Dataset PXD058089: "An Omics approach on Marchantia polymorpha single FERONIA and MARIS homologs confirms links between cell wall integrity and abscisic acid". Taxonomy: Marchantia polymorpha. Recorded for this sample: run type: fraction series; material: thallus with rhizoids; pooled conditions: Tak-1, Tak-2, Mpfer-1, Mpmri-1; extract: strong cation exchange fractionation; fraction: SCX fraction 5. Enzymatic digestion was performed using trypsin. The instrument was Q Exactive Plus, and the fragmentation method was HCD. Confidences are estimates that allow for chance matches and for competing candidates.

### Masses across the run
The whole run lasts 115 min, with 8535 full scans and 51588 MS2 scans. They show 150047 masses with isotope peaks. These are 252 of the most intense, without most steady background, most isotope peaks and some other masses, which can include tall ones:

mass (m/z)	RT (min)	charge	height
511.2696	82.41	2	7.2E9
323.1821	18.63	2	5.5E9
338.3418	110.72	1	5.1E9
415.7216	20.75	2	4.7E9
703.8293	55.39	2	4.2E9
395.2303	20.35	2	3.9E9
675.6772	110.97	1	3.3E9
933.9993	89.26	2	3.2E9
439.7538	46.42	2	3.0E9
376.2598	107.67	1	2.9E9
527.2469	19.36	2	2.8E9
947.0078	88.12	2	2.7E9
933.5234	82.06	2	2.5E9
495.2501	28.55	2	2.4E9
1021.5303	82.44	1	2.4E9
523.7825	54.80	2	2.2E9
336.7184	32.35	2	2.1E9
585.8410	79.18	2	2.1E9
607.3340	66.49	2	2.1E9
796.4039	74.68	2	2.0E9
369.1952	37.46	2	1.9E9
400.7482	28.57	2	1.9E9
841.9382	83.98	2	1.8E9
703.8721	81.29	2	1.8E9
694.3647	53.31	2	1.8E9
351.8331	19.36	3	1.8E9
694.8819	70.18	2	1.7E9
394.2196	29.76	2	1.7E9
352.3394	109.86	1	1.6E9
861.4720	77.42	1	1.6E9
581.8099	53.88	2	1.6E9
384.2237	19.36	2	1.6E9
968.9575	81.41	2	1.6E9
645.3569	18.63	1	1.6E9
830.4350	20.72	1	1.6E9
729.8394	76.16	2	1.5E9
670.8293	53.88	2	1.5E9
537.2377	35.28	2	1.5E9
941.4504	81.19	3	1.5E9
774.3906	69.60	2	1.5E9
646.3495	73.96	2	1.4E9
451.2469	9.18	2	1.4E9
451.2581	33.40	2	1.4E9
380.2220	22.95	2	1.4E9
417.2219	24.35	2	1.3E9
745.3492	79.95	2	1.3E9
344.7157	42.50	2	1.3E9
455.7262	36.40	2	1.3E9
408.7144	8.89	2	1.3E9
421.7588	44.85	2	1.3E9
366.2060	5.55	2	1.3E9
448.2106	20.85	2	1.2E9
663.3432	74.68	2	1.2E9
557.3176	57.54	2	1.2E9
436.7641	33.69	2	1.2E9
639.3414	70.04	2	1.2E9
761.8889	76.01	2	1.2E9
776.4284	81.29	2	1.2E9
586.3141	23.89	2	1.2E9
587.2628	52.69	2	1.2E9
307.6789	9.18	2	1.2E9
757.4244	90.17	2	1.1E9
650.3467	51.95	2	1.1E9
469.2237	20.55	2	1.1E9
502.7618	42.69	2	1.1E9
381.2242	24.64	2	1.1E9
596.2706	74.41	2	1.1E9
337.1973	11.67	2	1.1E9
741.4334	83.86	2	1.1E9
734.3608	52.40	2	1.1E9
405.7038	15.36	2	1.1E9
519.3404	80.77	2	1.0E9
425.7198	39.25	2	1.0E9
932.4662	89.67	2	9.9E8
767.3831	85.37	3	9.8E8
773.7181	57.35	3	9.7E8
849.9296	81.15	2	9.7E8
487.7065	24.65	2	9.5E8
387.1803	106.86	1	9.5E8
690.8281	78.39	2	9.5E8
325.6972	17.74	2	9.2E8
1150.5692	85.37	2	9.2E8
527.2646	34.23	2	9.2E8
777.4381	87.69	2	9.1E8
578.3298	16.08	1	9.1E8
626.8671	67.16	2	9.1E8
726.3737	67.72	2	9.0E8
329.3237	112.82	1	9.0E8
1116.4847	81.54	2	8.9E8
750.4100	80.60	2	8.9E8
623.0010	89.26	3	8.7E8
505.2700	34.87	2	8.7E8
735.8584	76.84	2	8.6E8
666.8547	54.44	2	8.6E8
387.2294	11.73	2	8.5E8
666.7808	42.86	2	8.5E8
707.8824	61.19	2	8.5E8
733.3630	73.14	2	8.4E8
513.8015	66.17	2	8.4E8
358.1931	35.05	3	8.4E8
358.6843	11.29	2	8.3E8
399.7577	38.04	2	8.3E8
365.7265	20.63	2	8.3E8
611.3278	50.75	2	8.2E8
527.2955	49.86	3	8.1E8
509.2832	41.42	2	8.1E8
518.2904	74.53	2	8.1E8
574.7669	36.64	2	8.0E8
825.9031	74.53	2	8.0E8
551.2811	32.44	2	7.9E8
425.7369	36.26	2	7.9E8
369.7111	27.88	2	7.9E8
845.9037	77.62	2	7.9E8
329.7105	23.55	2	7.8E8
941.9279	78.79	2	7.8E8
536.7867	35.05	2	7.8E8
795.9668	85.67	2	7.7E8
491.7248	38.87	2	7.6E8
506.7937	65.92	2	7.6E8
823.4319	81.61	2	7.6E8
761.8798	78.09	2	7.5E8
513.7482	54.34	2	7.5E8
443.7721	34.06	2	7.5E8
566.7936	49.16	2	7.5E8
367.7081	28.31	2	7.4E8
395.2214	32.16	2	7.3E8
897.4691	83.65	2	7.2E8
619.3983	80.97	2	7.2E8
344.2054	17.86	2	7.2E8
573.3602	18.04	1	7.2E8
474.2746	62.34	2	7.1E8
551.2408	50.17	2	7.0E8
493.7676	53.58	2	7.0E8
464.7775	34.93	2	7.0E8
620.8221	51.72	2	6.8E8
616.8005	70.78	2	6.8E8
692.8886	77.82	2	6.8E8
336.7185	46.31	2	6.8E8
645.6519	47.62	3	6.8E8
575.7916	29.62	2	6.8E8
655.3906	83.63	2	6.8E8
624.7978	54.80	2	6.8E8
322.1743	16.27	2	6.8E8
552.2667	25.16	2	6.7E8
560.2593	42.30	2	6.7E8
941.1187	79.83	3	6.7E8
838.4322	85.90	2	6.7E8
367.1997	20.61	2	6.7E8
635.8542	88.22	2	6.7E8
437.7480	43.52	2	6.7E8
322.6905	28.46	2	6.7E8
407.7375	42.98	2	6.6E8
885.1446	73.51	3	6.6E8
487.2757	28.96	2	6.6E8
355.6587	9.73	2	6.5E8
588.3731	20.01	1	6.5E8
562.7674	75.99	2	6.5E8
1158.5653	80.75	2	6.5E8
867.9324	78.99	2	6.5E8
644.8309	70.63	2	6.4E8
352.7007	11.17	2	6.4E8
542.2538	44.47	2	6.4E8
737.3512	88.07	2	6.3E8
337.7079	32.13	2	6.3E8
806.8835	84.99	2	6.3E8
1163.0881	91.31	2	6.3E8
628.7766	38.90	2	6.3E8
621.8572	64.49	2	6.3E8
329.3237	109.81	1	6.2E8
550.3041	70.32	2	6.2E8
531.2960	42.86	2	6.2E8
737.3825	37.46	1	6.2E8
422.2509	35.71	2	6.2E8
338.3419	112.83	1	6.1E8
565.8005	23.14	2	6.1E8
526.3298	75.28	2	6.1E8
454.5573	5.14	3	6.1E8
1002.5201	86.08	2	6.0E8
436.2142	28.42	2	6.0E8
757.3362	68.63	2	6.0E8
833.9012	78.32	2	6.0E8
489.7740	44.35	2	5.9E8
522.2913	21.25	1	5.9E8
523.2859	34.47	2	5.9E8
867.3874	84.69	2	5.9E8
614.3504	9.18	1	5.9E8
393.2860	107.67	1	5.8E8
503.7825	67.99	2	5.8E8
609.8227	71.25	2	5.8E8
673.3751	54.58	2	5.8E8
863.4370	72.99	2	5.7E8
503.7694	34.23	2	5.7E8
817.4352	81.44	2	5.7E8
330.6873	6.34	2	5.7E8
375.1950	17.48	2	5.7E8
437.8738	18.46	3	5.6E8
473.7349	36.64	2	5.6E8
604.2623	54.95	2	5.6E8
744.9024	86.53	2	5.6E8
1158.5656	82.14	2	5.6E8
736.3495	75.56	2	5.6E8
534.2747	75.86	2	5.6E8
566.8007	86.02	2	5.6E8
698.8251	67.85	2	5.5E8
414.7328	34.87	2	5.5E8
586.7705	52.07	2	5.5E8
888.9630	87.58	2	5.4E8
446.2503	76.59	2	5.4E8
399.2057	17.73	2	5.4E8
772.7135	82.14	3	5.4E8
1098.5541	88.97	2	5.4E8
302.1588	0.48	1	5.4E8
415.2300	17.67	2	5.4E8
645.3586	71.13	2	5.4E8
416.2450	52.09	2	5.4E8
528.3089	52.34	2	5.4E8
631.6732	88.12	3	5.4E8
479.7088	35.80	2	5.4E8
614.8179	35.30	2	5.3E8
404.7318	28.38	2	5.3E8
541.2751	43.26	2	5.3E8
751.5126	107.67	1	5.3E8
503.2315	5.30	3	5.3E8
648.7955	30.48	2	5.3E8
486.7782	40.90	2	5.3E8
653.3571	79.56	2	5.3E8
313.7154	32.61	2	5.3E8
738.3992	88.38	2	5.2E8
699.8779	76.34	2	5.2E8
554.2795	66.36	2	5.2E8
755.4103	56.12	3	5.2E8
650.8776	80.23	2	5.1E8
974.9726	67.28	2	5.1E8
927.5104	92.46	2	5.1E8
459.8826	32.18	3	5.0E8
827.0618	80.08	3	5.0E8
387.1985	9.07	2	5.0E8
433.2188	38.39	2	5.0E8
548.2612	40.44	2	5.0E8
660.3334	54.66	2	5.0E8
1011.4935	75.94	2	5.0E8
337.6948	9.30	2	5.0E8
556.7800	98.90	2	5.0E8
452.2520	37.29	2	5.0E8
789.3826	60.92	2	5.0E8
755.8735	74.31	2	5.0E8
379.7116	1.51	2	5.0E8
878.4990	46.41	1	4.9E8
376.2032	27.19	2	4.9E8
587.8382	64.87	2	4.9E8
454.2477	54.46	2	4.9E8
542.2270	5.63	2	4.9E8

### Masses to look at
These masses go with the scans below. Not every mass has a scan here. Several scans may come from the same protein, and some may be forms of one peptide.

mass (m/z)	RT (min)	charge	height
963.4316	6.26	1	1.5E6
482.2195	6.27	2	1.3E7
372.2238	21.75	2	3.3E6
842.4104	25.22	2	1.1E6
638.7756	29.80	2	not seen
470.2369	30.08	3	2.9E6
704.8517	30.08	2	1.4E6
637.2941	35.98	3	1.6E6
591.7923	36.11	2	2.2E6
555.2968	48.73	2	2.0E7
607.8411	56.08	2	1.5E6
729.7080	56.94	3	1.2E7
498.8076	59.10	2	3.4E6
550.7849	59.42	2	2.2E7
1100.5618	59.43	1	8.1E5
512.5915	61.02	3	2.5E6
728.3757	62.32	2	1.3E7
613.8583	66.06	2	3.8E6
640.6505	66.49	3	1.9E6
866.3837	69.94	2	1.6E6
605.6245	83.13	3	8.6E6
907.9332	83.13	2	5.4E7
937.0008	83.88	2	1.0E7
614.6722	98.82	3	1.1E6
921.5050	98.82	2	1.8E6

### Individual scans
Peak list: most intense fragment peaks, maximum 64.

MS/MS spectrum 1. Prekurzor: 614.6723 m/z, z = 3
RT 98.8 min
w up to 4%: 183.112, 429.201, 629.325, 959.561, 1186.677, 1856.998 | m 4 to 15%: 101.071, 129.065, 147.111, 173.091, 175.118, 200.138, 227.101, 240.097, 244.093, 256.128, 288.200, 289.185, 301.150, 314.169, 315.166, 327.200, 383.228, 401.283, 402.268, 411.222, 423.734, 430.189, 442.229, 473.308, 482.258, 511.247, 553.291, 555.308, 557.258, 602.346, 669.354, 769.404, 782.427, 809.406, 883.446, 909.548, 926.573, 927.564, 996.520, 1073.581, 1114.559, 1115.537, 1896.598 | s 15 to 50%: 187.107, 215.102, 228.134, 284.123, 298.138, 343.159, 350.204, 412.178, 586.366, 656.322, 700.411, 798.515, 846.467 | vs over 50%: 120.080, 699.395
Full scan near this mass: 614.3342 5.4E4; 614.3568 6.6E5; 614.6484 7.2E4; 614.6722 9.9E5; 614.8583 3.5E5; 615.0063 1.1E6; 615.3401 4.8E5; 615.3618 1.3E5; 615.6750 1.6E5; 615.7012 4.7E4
Peak labels: 101.071: immonium Q, 120.080: immonium F, 147.111: y1, 187.107: a2, 200.138: y2-H2O, 215.102: b2, 227.101: PE internal, 228.134: VQ internal, 244.093: QD internal, 289.185: y3, 298.138: PEA internal, 314.169: b3, 327.200: VVQ internal, 343.159: VQD internal, 350.204: y7++, 402.268: y4, 411.222: PEAL internal, 423.734: y8++, 442.229: b4, 473.308: y5, 482.258: PEALA internal, 553.291: PEALAA internal, 557.258: b5, 602.346: y6, 656.322: b6, 699.395: y7, 769.404: b7, 846.467: y8, 883.446: b8, 959.561: y9, 996.520: b9, 1073.581: y10, 1186.677: y11
Call: DVVQDVINIFPEALAAK, 99%

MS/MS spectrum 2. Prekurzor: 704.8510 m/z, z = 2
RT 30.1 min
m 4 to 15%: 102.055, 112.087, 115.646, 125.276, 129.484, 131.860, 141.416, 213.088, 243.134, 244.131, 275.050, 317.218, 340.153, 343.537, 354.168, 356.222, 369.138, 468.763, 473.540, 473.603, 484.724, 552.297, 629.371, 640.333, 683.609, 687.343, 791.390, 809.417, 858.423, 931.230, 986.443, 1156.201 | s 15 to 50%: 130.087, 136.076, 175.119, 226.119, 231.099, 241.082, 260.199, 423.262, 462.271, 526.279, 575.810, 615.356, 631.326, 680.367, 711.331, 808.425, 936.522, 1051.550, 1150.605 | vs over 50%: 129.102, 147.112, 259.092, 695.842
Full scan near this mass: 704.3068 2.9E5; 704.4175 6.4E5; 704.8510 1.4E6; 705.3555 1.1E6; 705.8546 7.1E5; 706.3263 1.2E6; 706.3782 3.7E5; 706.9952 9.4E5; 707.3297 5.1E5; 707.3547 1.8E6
Peak labels: 102.055: a1, 129.102: y1-H2O, 130.087: y1-NH3, 136.076: immonium Y, 147.112: y1, 231.099: a2, 241.082: b2-H2O, 244.131: DK internal, 259.092: b2, 260.199: y2, 340.153: b3-H2O, 423.262: y3, 468.763: y7++, 484.724: b8-H2O++, 526.279: y8++, 552.297: y4, 575.810: y9++, 631.326: y10-H2O++, 640.333: y10++, 680.367: y5, 695.842: p-H2O++, 711.331: b6-H2O, 791.390: y6-NH3, 808.425: y6, 936.522: y7, 986.443: b8, 1051.550: y8, 1150.605: y9
Call: EEVDKQQEYLK, 99%

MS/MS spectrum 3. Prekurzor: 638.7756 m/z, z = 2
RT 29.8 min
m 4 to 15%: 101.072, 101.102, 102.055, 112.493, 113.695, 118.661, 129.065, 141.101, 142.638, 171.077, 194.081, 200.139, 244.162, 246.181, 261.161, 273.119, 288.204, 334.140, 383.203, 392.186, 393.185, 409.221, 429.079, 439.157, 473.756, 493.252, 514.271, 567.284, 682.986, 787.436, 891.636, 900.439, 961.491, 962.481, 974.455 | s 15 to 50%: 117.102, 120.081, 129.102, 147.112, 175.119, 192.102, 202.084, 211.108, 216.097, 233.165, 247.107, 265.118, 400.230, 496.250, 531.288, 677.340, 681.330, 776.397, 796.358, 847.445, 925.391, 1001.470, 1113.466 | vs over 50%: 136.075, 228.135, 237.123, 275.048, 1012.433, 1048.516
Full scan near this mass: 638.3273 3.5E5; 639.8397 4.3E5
Peak labels: 102.055: immonium E, 120.081: immonium F, 136.075: immonium Y, 175.119: y1, 237.123: a2, 247.107: b2-H2O, 265.118: b2, 273.119: NAS internal, 334.140: b3-H2O, 392.186: y3-NH3, 409.221: y3, 496.250: y4, 567.284: y5, 681.330: y6, 796.358: y7, 925.391: y8, 1012.433: y9, 1113.466: y10
Call: YTSEDNASFSR, 99%

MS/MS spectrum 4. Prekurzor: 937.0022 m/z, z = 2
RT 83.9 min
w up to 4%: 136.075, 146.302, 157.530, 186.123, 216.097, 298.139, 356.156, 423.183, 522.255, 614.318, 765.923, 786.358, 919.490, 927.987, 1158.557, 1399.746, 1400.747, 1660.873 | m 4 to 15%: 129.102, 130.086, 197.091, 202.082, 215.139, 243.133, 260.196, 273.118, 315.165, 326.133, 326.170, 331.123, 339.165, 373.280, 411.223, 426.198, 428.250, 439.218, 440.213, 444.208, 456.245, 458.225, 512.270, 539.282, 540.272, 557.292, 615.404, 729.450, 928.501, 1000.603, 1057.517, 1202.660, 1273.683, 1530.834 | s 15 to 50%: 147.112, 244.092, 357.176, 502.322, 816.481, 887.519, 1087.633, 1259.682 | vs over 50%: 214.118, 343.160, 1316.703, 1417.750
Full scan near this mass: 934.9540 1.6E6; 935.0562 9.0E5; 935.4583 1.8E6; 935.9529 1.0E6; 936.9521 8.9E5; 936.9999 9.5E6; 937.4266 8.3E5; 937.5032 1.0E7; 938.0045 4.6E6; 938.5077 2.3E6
Peak labels: 129.102: y1-H2O, 130.086: y1-NH3, 147.112: y1, 186.123: a2, 197.091: b2-NH3, 202.082: SN internal, 214.118: b2, 215.139: LT internal, 216.097: TGG internal, 243.133: EL internal, 244.092: NE internal, 260.196: y2, 273.118: ASN internal, 315.165: a3, 326.133: b3-NH3, 331.123: TGGD internal, 339.165: NEL-H2O internal, 343.160: b3, 357.176: NEL internal, 373.280: y3, 428.250: a4, 439.218: b4-NH3, 444.208: SNIE internal, 456.245: b4, 458.225: NELT internal, 502.322: y4, 539.282: b5-H2O, 557.292: b5, 614.318: b6, 615.404: y5, 729.450: y6, 765.923: y15++, 786.358: b8, 816.481: y7, 887.519: y8, 927.987: p-H2O++, 1000.603: y9, 1057.517: b11, 1087.633: y10, 1202.660: y11, 1259.682: y12, 1316.703: y13, 1399.746: y14-H2O, 1400.747: y14-H2O isotope, 1417.750: y14, 1530.834: y15
Call: VNELTGGDSLASNIELIK, 99%

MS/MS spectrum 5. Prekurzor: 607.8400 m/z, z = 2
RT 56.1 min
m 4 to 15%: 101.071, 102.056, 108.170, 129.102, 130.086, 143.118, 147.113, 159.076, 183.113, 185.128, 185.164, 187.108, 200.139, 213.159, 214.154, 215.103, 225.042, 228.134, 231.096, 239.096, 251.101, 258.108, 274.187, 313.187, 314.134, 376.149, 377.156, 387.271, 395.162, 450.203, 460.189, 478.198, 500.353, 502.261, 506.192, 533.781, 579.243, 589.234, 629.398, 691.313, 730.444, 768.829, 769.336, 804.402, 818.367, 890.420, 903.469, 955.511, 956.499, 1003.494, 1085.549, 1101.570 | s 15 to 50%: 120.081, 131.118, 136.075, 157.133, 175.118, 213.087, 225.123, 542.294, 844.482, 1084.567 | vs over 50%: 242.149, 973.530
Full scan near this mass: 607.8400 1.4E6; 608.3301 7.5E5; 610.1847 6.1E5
Peak labels: 101.071: immonium Q, 102.056: immonium E, 175.118: y1, 185.164: LV-CO internal, 213.087: TE-H2O internal, 213.159: LV internal, 214.154: a2, 225.123: b2-NH3, 231.096: TE internal, 242.149: b2, 258.108: QE internal, 274.187: y2, 387.271: y3, 500.353: y4, 542.294: y9-H2O++, 629.398: y5, 730.444: y6, 844.482: y7, 955.511: y8-H2O, 956.499: y8-NH3, 973.530: y8, 1084.567: y9-NH3
Call: LQENTELLVR, 99%

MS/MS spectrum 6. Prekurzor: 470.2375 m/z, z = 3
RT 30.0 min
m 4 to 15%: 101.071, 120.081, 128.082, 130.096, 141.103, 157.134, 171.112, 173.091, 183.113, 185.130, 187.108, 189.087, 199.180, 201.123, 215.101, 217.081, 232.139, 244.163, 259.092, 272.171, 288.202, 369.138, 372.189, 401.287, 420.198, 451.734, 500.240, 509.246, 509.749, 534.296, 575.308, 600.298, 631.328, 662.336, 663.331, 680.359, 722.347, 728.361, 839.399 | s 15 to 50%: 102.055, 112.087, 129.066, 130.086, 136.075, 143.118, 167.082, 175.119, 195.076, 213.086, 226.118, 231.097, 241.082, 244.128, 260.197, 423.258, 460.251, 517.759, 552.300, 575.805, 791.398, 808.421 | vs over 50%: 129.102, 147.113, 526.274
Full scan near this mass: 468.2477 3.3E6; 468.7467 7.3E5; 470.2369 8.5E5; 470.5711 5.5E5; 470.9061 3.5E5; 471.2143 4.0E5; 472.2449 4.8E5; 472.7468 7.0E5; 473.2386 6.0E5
The same neutral mass as scan 2, in a different charge state and at about the same time. Recurring here: that scan's y1, y2, y3, y4, y5, y6, y8++ and y9++.
Peak labels: 101.071: immonium Q, 102.055: a1, 129.102: y1-H2O, 130.086: y1-NH3, 136.075: immonium Y, 147.113: y1, 187.108: VD-CO internal, 215.101: VD internal, 231.097: a2, 241.082: b2-H2O, 244.128: DK internal, 259.092: b2, 260.197: y2, 372.189: DKQ internal, 420.198: b7-H2O++, 423.258: y3, 460.251: y7-NH3++, 517.759: y8-NH3++, 526.274: y8++, 534.296: y4-H2O, 552.300: y4, 575.805: y9++, 631.328: y10-H2O++, 663.331: y5-NH3, 680.359: y5, 791.398: y6-NH3, 808.421: y6
Call: EEVDKQQEYLK, 99%

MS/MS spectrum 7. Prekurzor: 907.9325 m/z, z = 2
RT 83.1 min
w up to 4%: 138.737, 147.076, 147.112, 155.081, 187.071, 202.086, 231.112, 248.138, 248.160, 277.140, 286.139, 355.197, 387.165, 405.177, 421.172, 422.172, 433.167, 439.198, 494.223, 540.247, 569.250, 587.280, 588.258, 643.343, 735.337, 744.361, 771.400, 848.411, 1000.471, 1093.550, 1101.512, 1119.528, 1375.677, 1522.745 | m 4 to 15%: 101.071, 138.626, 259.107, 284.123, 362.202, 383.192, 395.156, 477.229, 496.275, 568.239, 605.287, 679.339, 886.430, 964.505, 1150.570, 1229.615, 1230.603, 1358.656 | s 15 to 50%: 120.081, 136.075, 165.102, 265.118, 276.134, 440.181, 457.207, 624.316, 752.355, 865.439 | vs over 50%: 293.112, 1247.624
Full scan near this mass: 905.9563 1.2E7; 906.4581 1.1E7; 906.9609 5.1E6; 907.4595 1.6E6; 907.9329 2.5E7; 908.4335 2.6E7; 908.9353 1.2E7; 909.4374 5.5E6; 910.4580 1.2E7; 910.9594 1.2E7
Peak labels: 101.071: immonium Q, 120.081: immonium F, 136.075: immonium Y, 147.112: y1, 155.081: PG internal, 187.071: GE internal, 248.138: FQ-CO internal, 248.160: y2, 265.118: a2, 276.134: FQ internal, 284.123: PGE internal, 286.139: GEV internal, 293.112: b2, 362.202: y3, 383.192: PGEV internal, 387.165: EFQ-H2O internal, 405.177: EFQ internal, 422.172: b3-H2O, 440.181: b3, 477.229: y4, 496.275: PGEVL internal, 540.247: a4, 568.239: b4, 587.280: y5-H2O, 588.258: y5-NH3, 605.287: y5, 624.316: y11++, 643.343: PGEVLF internal, 679.339: y12-H2O++, 752.355: y6, 848.411: y7-NH3, 865.439: y7, 964.505: y8, 1093.550: y9, 1150.570: y10, 1229.615: y11-H2O, 1230.603: y11-NH3, 1247.624: y11, 1358.656: y12-NH3, 1375.677: y12, 1522.745: y13
Call: YEFQPGEVLFQDNTK, 99%

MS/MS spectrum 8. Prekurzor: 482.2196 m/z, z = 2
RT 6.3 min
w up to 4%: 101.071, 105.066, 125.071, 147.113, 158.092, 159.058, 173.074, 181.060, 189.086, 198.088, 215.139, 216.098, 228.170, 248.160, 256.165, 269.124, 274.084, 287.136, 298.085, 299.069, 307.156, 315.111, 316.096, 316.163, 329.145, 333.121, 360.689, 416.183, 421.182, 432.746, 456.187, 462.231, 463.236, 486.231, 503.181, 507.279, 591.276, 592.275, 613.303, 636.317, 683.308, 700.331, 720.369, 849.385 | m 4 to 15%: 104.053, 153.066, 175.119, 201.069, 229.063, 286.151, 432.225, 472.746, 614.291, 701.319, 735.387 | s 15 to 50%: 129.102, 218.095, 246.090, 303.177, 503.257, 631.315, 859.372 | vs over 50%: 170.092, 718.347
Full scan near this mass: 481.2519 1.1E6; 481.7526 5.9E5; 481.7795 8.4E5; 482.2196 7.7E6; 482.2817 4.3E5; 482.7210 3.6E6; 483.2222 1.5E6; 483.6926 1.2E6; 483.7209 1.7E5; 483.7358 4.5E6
Peak labels: 101.071: immonium Q, 104.053: immonium M, 158.092: y1-NH3, 175.119: y1, 198.088: SQ-H2O internal, 216.098: SQ internal, 218.095: a2, 229.063: b2-NH3, 246.090: b2, 269.124: SQA-H2O internal, 286.151: y2-NH3, 287.136: SQA internal, 303.177: y2, 307.156: y5-H2O++, 315.111: b3-H2O, 316.096: b3-NH3, 316.163: y5++, 329.145: QAE internal, 333.121: b3, 486.231: y4-NH3, 503.257: y4, 613.303: y5-H2O, 614.291: y5-NH3, 631.315: y5, 700.331: y6-H2O, 701.319: y6-NH3, 718.347: y6, 849.385: y7
Call: NMSQAEQR, 99%

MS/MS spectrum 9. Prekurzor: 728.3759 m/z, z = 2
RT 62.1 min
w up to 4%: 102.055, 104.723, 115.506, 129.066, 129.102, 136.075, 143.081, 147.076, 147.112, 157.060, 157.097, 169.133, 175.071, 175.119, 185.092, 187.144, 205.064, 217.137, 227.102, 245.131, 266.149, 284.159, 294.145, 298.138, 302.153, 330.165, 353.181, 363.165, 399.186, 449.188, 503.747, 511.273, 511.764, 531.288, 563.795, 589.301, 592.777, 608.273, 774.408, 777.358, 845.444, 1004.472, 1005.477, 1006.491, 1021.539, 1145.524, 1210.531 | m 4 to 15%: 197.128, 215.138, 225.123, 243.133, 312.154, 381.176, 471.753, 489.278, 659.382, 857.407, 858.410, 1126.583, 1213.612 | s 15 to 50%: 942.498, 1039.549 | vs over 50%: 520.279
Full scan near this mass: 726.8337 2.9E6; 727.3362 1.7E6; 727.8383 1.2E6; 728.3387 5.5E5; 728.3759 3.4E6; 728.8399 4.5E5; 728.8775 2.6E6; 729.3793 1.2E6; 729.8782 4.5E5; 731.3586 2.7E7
Peak labels: 102.055: a1, 147.076: SS-CO internal, 157.060: SS-H2O internal, 157.097: SP-CO internal, 175.071: SS internal, 175.119: y1, 185.092: SP internal, 215.138: a2, 225.123: b2-H2O, 243.133: b2, 266.149: PPA internal, 312.154: b3-H2O, 330.165: b3, 353.181: SPPA internal, 381.176: PPAD internal, 399.186: b4-H2O, 471.753: y9++, 489.278: y4, 511.273: y10-H2O++, 511.764: y10-NH3++, 520.279: y10++, 563.795: y11++, 659.382: y6, 774.408: y7, 845.444: y8, 942.498: y9, 1021.539: y10-H2O, 1039.549: y10, 1126.583: y11, 1213.612: y12
Call: ELSSPPADGISNLR, 99%
Another precursor seems to contribute: LMGM(ox)FPNDGEVAR/2 at m/z 726.83, with 245.131: b2, 302.153: b3, 449.188: b4, 531.288: y5, 857.407: y8, 1004.472: y9

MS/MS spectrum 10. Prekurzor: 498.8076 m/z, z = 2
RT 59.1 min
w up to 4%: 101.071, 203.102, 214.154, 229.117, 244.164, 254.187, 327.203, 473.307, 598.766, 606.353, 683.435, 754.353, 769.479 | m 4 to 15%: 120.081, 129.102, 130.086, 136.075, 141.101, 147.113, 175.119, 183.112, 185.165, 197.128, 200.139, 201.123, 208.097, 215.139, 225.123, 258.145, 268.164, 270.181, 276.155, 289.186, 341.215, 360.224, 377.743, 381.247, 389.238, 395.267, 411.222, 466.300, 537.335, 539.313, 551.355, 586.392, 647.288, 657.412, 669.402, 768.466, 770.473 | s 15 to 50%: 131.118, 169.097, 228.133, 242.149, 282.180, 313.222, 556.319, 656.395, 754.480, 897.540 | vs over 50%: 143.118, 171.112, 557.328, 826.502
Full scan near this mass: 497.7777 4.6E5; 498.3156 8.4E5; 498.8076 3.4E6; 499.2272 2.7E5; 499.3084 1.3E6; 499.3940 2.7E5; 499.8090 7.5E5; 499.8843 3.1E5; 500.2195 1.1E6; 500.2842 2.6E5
Peak labels: 129.102: y1-H2O, 130.086: y1-NH3, 141.101: PA-CO internal, 143.118: a2, 147.113: y1, 169.097: PA internal, 171.112: b2, 197.128: VP internal, 200.139: a3, 228.133: b3, 242.149: AGI internal, 258.145: y2-H2O, 268.164: VPA internal, 270.181: GIV internal, 276.155: y2, 282.180: PAI internal, 313.222: a4, 341.215: b4, 381.247: IVPA internal, 389.238: y3, 411.222: PAIE internal, 537.335: b6, 539.313: y5-H2O, 557.328: y5, 656.395: y6, 769.479: y7, 826.502: y8, 897.540: y9
Call: VAGIVPAIEK, 99%

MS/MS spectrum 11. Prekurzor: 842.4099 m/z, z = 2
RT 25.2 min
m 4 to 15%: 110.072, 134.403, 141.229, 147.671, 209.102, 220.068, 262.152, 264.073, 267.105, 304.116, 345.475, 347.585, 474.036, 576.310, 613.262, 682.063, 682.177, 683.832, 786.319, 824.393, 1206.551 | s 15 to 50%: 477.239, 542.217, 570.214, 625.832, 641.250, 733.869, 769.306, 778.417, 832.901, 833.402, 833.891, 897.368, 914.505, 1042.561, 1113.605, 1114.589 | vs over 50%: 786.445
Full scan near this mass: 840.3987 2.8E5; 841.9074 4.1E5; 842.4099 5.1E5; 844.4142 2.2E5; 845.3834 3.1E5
Peak labels: 110.072: immonium H, 209.102: HA internal, 262.152: y2, 304.116: b3, 477.239: y4, 542.217: a5, 570.214: b5, 576.310: y5, 625.832: y11++, 641.250: b6, 733.869: y13++, 769.306: b7, 786.445: y7, 832.901: p-H2O++, 833.402: p-H2O++ isotope, 897.368: b8, 914.505: y8, 1042.561: y9, 1113.605: y10
Call: TDSEHAQQPLVSQSR with an M+1 precursor, 99%

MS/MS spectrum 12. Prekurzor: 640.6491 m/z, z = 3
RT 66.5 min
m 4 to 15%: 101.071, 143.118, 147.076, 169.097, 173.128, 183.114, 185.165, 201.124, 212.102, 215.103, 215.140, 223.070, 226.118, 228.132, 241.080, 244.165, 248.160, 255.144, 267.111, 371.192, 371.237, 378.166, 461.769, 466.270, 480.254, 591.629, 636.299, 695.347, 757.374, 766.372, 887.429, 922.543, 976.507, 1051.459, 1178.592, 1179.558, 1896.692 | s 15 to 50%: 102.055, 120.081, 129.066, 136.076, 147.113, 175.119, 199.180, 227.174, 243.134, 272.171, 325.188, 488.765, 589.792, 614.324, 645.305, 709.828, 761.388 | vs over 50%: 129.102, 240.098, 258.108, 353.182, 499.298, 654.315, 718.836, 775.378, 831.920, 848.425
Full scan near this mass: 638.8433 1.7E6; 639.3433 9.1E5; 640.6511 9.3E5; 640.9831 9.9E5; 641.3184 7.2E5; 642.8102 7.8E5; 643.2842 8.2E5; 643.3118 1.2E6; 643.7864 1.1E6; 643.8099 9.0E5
Peak labels: 101.071: immonium Q, 102.055: a1, 120.081: immonium F, 175.119: y1, 199.180: IL-CO internal, 215.140: LE-CO internal, 227.174: IL internal, 228.132: QV internal, 240.098: b2-H2O, 241.080: b2-NH3, 243.134: LE internal, 255.144: y2-NH3, 258.108: b2, 272.171: y2, 325.188: QVP internal, 353.182: b3-H2O, 371.192: b3, 371.237: y3, 466.270: b4-H2O, 480.254: y8-NH3++, 488.765: y8++, 499.298: y4, 589.792: y10++, 614.324: y5, 654.315: y11++, 709.828: y12-H2O++, 718.836: y12++, 761.388: y6, 766.372: y13-H2O++, 775.378: y13++, 831.920: y14++, 848.425: y7, 887.429: y15-NH3++
Call: EQILEESDKSFDQVPR, 99%

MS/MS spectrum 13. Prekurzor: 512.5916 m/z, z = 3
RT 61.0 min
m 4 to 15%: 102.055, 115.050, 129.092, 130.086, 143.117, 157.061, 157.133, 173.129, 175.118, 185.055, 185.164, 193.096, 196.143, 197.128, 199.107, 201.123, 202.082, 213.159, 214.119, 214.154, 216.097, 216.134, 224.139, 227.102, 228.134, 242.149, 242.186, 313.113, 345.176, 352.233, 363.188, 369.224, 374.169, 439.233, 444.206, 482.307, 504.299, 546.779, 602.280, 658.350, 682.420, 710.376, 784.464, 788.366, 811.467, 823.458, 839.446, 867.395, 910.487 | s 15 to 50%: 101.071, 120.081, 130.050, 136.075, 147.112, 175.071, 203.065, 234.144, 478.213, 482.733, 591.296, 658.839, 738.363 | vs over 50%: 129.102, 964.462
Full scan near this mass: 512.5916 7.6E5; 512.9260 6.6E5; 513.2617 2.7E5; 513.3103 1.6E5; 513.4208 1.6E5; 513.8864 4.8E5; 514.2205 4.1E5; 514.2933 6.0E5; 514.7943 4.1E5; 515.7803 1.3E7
Peak labels: 101.071: immonium Q, 102.055: immonium E, 120.081: immonium F, 129.102: y1-H2O, 130.086: y1-NH3, 147.112: y1, 175.071: a2, 185.055: b2-H2O, 199.107: PE-CO internal, 203.065: b2, 214.154: QL-CO internal, 216.097: SQ internal, 216.134: y2-H2O, 227.102: PE internal, 234.144: y2, 242.149: QL internal, 242.186: LK internal, 313.113: b3-H2O, 345.176: y3-H2O, 363.188: y3, 374.169: PEF internal, 444.206: b4, 478.213: y4, 482.733: y8++, 546.779: y9++, 591.296: y5, 602.280: PEFLD internal, 658.350: y11-H2O++, 658.839: y11-NH3++, 738.363: y6, 964.462: y8
Call: DSQLKPEFLDESK, 99%

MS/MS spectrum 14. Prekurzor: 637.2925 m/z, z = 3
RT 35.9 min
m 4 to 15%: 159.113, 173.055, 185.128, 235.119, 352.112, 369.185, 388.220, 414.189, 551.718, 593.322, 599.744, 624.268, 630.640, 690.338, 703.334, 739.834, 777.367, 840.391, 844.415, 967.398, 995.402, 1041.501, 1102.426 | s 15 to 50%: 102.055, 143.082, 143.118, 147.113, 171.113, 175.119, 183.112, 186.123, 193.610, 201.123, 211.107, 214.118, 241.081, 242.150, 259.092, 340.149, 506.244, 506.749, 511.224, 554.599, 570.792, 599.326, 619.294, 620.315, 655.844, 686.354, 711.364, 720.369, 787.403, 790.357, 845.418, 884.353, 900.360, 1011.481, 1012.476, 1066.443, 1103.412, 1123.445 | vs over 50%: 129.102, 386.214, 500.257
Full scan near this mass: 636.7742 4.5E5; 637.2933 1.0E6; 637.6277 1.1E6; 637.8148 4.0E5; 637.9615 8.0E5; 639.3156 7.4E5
Peak labels: 102.055: immonium E, 173.055: b2, 175.119: y1, 193.610: y4++, 369.185: y4-NH3, 386.214: y4, 500.257: y5, 599.326: y6, 686.354: y7, 739.834: y16-NH3++, 787.403: y8, 844.415: y9, 995.402: b10, 1012.476: y11-H2O, 1066.443: b11
Call: GDLEAAHGEDAGTSVNPGGR, 90%

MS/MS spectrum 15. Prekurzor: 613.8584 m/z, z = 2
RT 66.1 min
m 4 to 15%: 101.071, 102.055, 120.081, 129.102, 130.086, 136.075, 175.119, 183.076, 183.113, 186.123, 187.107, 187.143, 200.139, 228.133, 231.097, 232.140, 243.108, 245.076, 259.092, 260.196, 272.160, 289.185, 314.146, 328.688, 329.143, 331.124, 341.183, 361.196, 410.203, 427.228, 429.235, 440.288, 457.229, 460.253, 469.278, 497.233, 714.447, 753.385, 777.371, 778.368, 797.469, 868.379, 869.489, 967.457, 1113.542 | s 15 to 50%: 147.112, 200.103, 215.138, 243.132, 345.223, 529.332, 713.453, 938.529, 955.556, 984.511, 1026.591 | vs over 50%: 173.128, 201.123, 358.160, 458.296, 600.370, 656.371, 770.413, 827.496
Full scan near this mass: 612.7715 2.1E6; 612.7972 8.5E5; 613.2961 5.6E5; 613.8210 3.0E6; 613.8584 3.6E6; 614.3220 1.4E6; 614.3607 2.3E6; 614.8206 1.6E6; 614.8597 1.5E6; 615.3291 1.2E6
Peak labels: 101.071: immonium Q, 129.102: y1-H2O, 130.086: y1-NH3, 147.112: y1, 173.128: a2, 183.113: b2-H2O, 187.143: TL-CO internal, 200.103: AQ internal, 200.139: NL-CO internal, 201.123: b2, 215.138: TL internal, 228.133: NL internal, 243.108: QN internal, 260.196: y2, 272.160: b3, 314.146: AQN internal, 341.183: AAPT internal, 427.228: LAQN internal, 440.288: y4-H2O, 458.296: y4, 469.278: y9-H2O++, 497.233: b5-NH3, 529.332: y5, 600.370: y6, 713.453: y7, 827.496: y8, 938.529: y9-NH3, 955.556: y9, 1026.591: y10
Call: SLAQNLAAPTLK, 99%
Another precursor seems to contribute: LEDVNPVDLGR/2 at m/z 613.82, with 175.119: y1, 232.140: y2, 243.132: b2, 345.223: y3, 358.160: b3, 457.229: b4, 460.253: y4, 656.371: y6, 770.413: y7, 984.511: y9

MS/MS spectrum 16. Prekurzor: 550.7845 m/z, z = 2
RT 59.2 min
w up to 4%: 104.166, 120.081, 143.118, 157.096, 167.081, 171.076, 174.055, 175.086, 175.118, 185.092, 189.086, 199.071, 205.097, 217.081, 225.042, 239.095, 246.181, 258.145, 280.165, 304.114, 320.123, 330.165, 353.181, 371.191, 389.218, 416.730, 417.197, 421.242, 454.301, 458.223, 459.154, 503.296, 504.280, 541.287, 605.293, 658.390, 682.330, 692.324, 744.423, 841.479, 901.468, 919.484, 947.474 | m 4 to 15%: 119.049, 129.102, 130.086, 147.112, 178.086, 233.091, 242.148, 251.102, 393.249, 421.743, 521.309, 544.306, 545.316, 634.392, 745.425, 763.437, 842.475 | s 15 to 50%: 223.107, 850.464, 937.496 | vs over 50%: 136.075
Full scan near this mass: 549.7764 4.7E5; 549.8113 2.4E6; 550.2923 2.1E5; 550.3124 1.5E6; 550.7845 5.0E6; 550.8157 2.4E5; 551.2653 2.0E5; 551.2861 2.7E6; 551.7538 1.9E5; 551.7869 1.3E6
Peak labels: 120.081: immonium F, 129.102: y1-H2O, 130.086: y1-NH3, 136.075: immonium Y, 147.112: y1, 189.086: SE-CO internal, 199.071: SE-H2O internal, 217.081: SE internal, 223.107: a2, 233.091: b2-H2O, 242.148: LQ internal, 246.181: y2, 251.102: b2, 304.114: SSE internal, 320.123: b3-H2O, 330.165: SEL internal, 353.181: ELQ-H2O internal, 371.191: ELQ internal, 389.218: LQF internal, 393.249: y3, 416.730: y7-H2O++, 417.197: SSEL internal, 458.223: SELQ internal, 503.296: y4-H2O, 504.280: y4-NH3, 521.309: y4, 634.392: y5, 745.425: y6-H2O, 763.437: y6, 850.464: y7, 919.484: y8-H2O, 937.496: y8
Call: YSSELQFVK, 99%
Another precursor seems to contribute: SGIPSLPSNVK/2 at m/z 549.81, with 258.145: b3, 544.306: y5, 744.423: y7, 841.479: y8

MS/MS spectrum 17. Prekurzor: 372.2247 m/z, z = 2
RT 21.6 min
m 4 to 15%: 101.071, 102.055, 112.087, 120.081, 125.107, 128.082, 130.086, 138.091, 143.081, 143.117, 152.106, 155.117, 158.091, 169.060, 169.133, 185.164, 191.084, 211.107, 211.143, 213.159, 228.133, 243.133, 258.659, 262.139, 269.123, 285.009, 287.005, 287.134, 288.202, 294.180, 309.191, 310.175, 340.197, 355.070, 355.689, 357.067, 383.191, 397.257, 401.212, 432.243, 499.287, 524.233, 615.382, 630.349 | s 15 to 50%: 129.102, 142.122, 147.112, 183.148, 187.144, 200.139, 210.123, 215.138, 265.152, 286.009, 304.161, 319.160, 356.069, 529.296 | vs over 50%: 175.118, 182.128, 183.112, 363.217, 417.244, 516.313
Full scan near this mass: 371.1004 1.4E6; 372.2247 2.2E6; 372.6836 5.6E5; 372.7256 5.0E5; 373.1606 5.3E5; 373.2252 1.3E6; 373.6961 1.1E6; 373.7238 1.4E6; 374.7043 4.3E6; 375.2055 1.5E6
Peak labels: 101.071: a2, 102.055: immonium E, 112.087: immonium R-NH3, 158.091: y1-NH3, 175.118: y1, 200.139: a3, 210.123: b3-H2O, 228.133: b3, 258.659: y4++, 288.202: y2, 309.191: b4-H2O, 363.217: p-H2O++, 417.244: y3, 499.287: y4-NH3, 516.313: y4, 615.382: y5
Call: AGVVEIR, 55%; else AGVVELR, 25%
The I/L forms fit the peaks equally well.

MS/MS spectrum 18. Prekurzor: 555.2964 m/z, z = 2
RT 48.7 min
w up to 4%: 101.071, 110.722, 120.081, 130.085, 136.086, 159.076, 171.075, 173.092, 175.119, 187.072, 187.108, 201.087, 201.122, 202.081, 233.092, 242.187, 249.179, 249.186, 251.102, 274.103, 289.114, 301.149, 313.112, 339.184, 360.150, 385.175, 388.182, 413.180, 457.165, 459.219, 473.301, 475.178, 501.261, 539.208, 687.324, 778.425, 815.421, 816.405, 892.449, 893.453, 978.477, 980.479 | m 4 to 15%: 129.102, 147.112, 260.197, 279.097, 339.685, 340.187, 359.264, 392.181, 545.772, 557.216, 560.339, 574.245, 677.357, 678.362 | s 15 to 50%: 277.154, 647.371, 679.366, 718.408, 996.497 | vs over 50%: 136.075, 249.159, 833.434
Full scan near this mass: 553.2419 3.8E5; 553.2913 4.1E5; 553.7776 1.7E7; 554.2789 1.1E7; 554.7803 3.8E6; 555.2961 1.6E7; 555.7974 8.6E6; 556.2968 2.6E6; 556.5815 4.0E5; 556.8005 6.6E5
Peak labels: 129.102: y1-H2O, 130.085: y1-NH3, 136.075: immonium Y, 147.112: y1, 159.076: AS internal, 187.072: DA internal, 202.081: SN internal, 242.187: y2-H2O, 249.159: a2, 251.102: YD-CO internal, 260.197: y2, 274.103: DAS internal, 277.154: b2, 279.097: YD internal, 289.114: SSN internal, 301.149: SNV internal, 359.264: y3, 360.150: ASSN internal, 388.182: SSNV internal, 392.181: b3, 560.339: y5, 647.371: y6, 718.408: y7, 815.421: y8-H2O, 816.405: y8-NH3, 833.434: y8, 996.497: y9
Call: LYDASSNVLK, 99%

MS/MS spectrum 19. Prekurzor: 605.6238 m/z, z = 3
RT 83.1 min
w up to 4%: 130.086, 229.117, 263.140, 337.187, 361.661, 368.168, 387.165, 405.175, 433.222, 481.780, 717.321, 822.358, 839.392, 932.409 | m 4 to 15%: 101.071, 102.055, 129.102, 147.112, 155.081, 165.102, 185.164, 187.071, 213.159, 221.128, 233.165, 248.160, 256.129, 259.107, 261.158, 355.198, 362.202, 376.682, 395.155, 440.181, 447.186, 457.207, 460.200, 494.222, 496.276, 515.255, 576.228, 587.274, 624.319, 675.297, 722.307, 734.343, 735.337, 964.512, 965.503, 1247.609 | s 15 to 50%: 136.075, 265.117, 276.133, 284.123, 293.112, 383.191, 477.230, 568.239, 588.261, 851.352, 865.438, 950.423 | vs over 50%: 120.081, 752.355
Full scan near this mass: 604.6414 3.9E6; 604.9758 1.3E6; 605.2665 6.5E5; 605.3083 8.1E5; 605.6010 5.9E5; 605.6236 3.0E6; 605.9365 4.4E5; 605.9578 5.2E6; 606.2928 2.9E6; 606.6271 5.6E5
Same neutral mass as scan 7, at another charge and at about the same time. The peaks in common include that scan's y1, y2, y3, y4, y6, y7, y8 and y11++.
Peak labels: 101.071: immonium Q, 102.055: immonium E, 120.081: immonium F, 129.102: y1-H2O, 130.086: y1-NH3, 136.075: immonium Y, 147.112: y1, 155.081: PG internal, 185.164: VL-CO internal, 187.071: GE internal, 213.159: VL internal, 229.117: EV internal, 233.165: LF-CO internal, 248.160: y2, 261.158: LF internal, 265.117: a2, 276.133: FQ internal, 284.123: PGE internal, 293.112: b2, 362.202: y3, 368.168: y6-NH3++, 376.682: y6++, 383.191: PGEV internal, 387.165: EFQ-H2O internal, 405.175: EFQ internal, 433.222: y7++, 440.181: b3, 460.200: y4-NH3, 477.230: y4, 496.276: PGEVL internal, 568.239: b4, 587.274: y5-H2O, 588.261: y5-NH3, 624.319: y11++, 722.307: b6, 734.343: y6-H2O, 752.355: y6, 851.352: b7, 865.438: y7, 932.409: b8-H2O, 950.423: b8, 964.512: y8
Call: YEFQPGEVLFQDNTK, 99%

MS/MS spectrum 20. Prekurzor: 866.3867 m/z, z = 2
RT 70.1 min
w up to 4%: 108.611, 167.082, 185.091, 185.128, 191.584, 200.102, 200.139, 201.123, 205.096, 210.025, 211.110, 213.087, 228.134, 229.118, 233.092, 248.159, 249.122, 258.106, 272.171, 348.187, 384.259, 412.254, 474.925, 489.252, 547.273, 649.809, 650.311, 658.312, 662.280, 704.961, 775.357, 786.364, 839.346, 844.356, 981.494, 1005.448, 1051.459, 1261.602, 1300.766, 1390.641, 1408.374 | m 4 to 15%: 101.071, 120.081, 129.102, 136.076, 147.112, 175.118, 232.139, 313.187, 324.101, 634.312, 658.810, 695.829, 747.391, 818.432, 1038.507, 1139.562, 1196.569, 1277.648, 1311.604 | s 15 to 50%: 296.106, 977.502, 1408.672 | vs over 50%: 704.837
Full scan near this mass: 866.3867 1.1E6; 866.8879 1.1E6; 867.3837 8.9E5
Peak labels: 136.076: immonium Y, 175.118: y1, 185.091: PN(deam)-CO internal, 185.128: AL internal, 201.123: LS internal, 213.087: PN(deam) internal, 229.118: VE internal, 232.139: y2, 296.106: a2, 324.101: b2, 348.187: YAL internal, 547.273: y5, 634.312: y6, 695.829: y14-H2O++, 704.837: y14++, 747.391: y7, 786.364: y15++, 818.432: y8, 981.494: y9, 1038.507: y10, 1139.562: y11, 1196.569: y12, 1311.604: y13, 1390.641: y14-H2O, 1408.672: y14
Call: C(cam)YPN(deam)GTGYALSSVEGR, 99%

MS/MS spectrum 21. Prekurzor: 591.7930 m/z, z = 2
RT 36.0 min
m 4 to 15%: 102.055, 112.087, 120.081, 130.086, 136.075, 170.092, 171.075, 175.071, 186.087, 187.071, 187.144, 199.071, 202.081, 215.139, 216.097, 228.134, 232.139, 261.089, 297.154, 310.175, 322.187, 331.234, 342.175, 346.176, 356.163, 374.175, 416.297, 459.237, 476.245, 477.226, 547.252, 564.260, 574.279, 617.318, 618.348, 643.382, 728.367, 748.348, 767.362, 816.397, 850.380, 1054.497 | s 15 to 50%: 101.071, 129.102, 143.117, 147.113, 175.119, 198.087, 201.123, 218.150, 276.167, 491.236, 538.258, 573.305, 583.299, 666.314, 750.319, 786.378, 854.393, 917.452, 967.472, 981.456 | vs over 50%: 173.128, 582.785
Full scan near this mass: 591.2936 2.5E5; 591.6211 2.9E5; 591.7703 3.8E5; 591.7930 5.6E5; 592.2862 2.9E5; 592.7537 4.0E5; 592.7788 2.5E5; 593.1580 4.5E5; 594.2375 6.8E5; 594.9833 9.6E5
Peak labels: 101.071: a1, 102.055: immonium E, 112.087: immonium R-NH3, 120.081: immonium F, 175.119: y1, 198.087: b2-H2O, 199.071: b2-NH3, 216.097: b2, 322.187: y2, 538.258: y4, 582.785: p-H2O++, 666.314: y5, 767.362: y6, 854.393: y7, 967.472: y8, 1054.497: y9
Call: QSISTQSEFR, 99%

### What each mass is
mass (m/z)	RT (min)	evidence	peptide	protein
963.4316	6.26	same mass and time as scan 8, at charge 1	NMSQAEQR	Uncharacterized protein (A0A176VNZ6)
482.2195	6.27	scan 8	NMSQAEQR	Uncharacterized protein (A0A176VNZ6)
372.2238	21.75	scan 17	AGVVEIR (uncertain)	RNA polymerase II subunit 5-mediating protein homolog (A0AAF6BX38), if the peptide is right
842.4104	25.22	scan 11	TDSEHAQQPLVSQSR with an M+1 precursor	RNA polymerase II subunit 5-mediating protein homolog (A0AAF6BX38)
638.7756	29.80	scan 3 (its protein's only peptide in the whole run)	YTSEDNASFSR	Protein DGCR14 (A0AAF6BQD7) (rests on one peptide)
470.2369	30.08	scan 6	EEVDKQQEYLK	RNA polymerase II subunit 5-mediating protein homolog (A0AAF6BX38)
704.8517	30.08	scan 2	EEVDKQQEYLK	RNA polymerase II subunit 5-mediating protein homolog (A0AAF6BX38)
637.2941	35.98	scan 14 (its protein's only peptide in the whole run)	GDLEAAHGEDAGTSVNPGGR	GOLD domain-containing protein (A0A176VYY7) (rests on one peptide)
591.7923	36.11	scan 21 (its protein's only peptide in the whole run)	QSISTQSEFR	Uncharacterized protein (A0A176VU70) (rests on one peptide)
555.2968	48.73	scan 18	LYDASSNVLK	Uncharacterized protein (A0A176VNZ6)
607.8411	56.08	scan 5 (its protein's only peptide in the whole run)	LQENTELLVR	Myb-like domain-containing protein (A0A176WRS7) (rests on one peptide)
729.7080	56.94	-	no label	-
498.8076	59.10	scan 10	VAGIVPAIEK	Uncharacterized protein (A0A176VUM5)
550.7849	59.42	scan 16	YSSELQFVK	Uncharacterized protein (A0A176VK33)
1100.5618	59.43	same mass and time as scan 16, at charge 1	YSSELQFVK	Uncharacterized protein (A0A176VK33)
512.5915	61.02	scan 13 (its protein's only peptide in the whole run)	DSQLKPEFLDESK	Uncharacterized protein (A0A176W8G1) (rests on one peptide)
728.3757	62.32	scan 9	ELSSPPADGISNLR	Uncharacterized protein (A0A176VNZ6)
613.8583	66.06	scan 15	SLAQNLAAPTLK	Uncharacterized protein (A0A176VUM5)
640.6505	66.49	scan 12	EQILEESDKSFDQVPR	RNA polymerase II subunit 5-mediating protein homolog (A0AAF6BX38)
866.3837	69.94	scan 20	C(cam)YPN(deam)GTGYALSSVEGR	Uncharacterized protein (A0A176VNZ6)
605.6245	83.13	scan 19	YEFQPGEVLFQDNTK	Uncharacterized protein (A0A176VK33)
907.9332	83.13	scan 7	YEFQPGEVLFQDNTK	Uncharacterized protein (A0A176VK33)
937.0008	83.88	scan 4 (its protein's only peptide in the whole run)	VNELTGGDSLASNIELIK	Pseudouridine-5'-phosphate glycosidase (A0AAF6BGW0) (rests on one peptide)
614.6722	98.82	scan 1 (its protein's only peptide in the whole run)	DVVQDVINIFPEALAAK	Uncharacterized protein (A0A176W5P5) (rests on one peptide)
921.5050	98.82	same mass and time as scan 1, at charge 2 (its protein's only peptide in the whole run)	DVVQDVINIFPEALAAK	Uncharacterized protein (A0A176W5P5) (rests on one peptide)

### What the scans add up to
- Scans 2, 6, 11 and 12: 3 peptides of RNA polymerase II subunit 5-mediating protein homolog (Mp_7g07450, A0AAF6BX38). These scans cover residues 30-40, 152-167 and 359-373 of its 527 residues. Scan 17 may belong here too.
- Scans 7, 16 and 19: 2 peptides of Uncharacterized protein (AXG93_154s1760, A0A176VK33). These scans cover residues 186-194 and 243-257 of its 296 residues.
- Scans 8, 9, 18 and 20: 4 peptides of Uncharacterized protein (AXG93_2318s1240, A0A176VNZ6). These scans cover residues 11-24, 43-52, 168-175 and 189-204 of its 333 residues.
- Scans 10 and 15: 2 peptides of Uncharacterized protein (AXG93_1615s1530, A0A176VUM5). These scans cover residues 334-345 and 668-677 of its 1320 residues.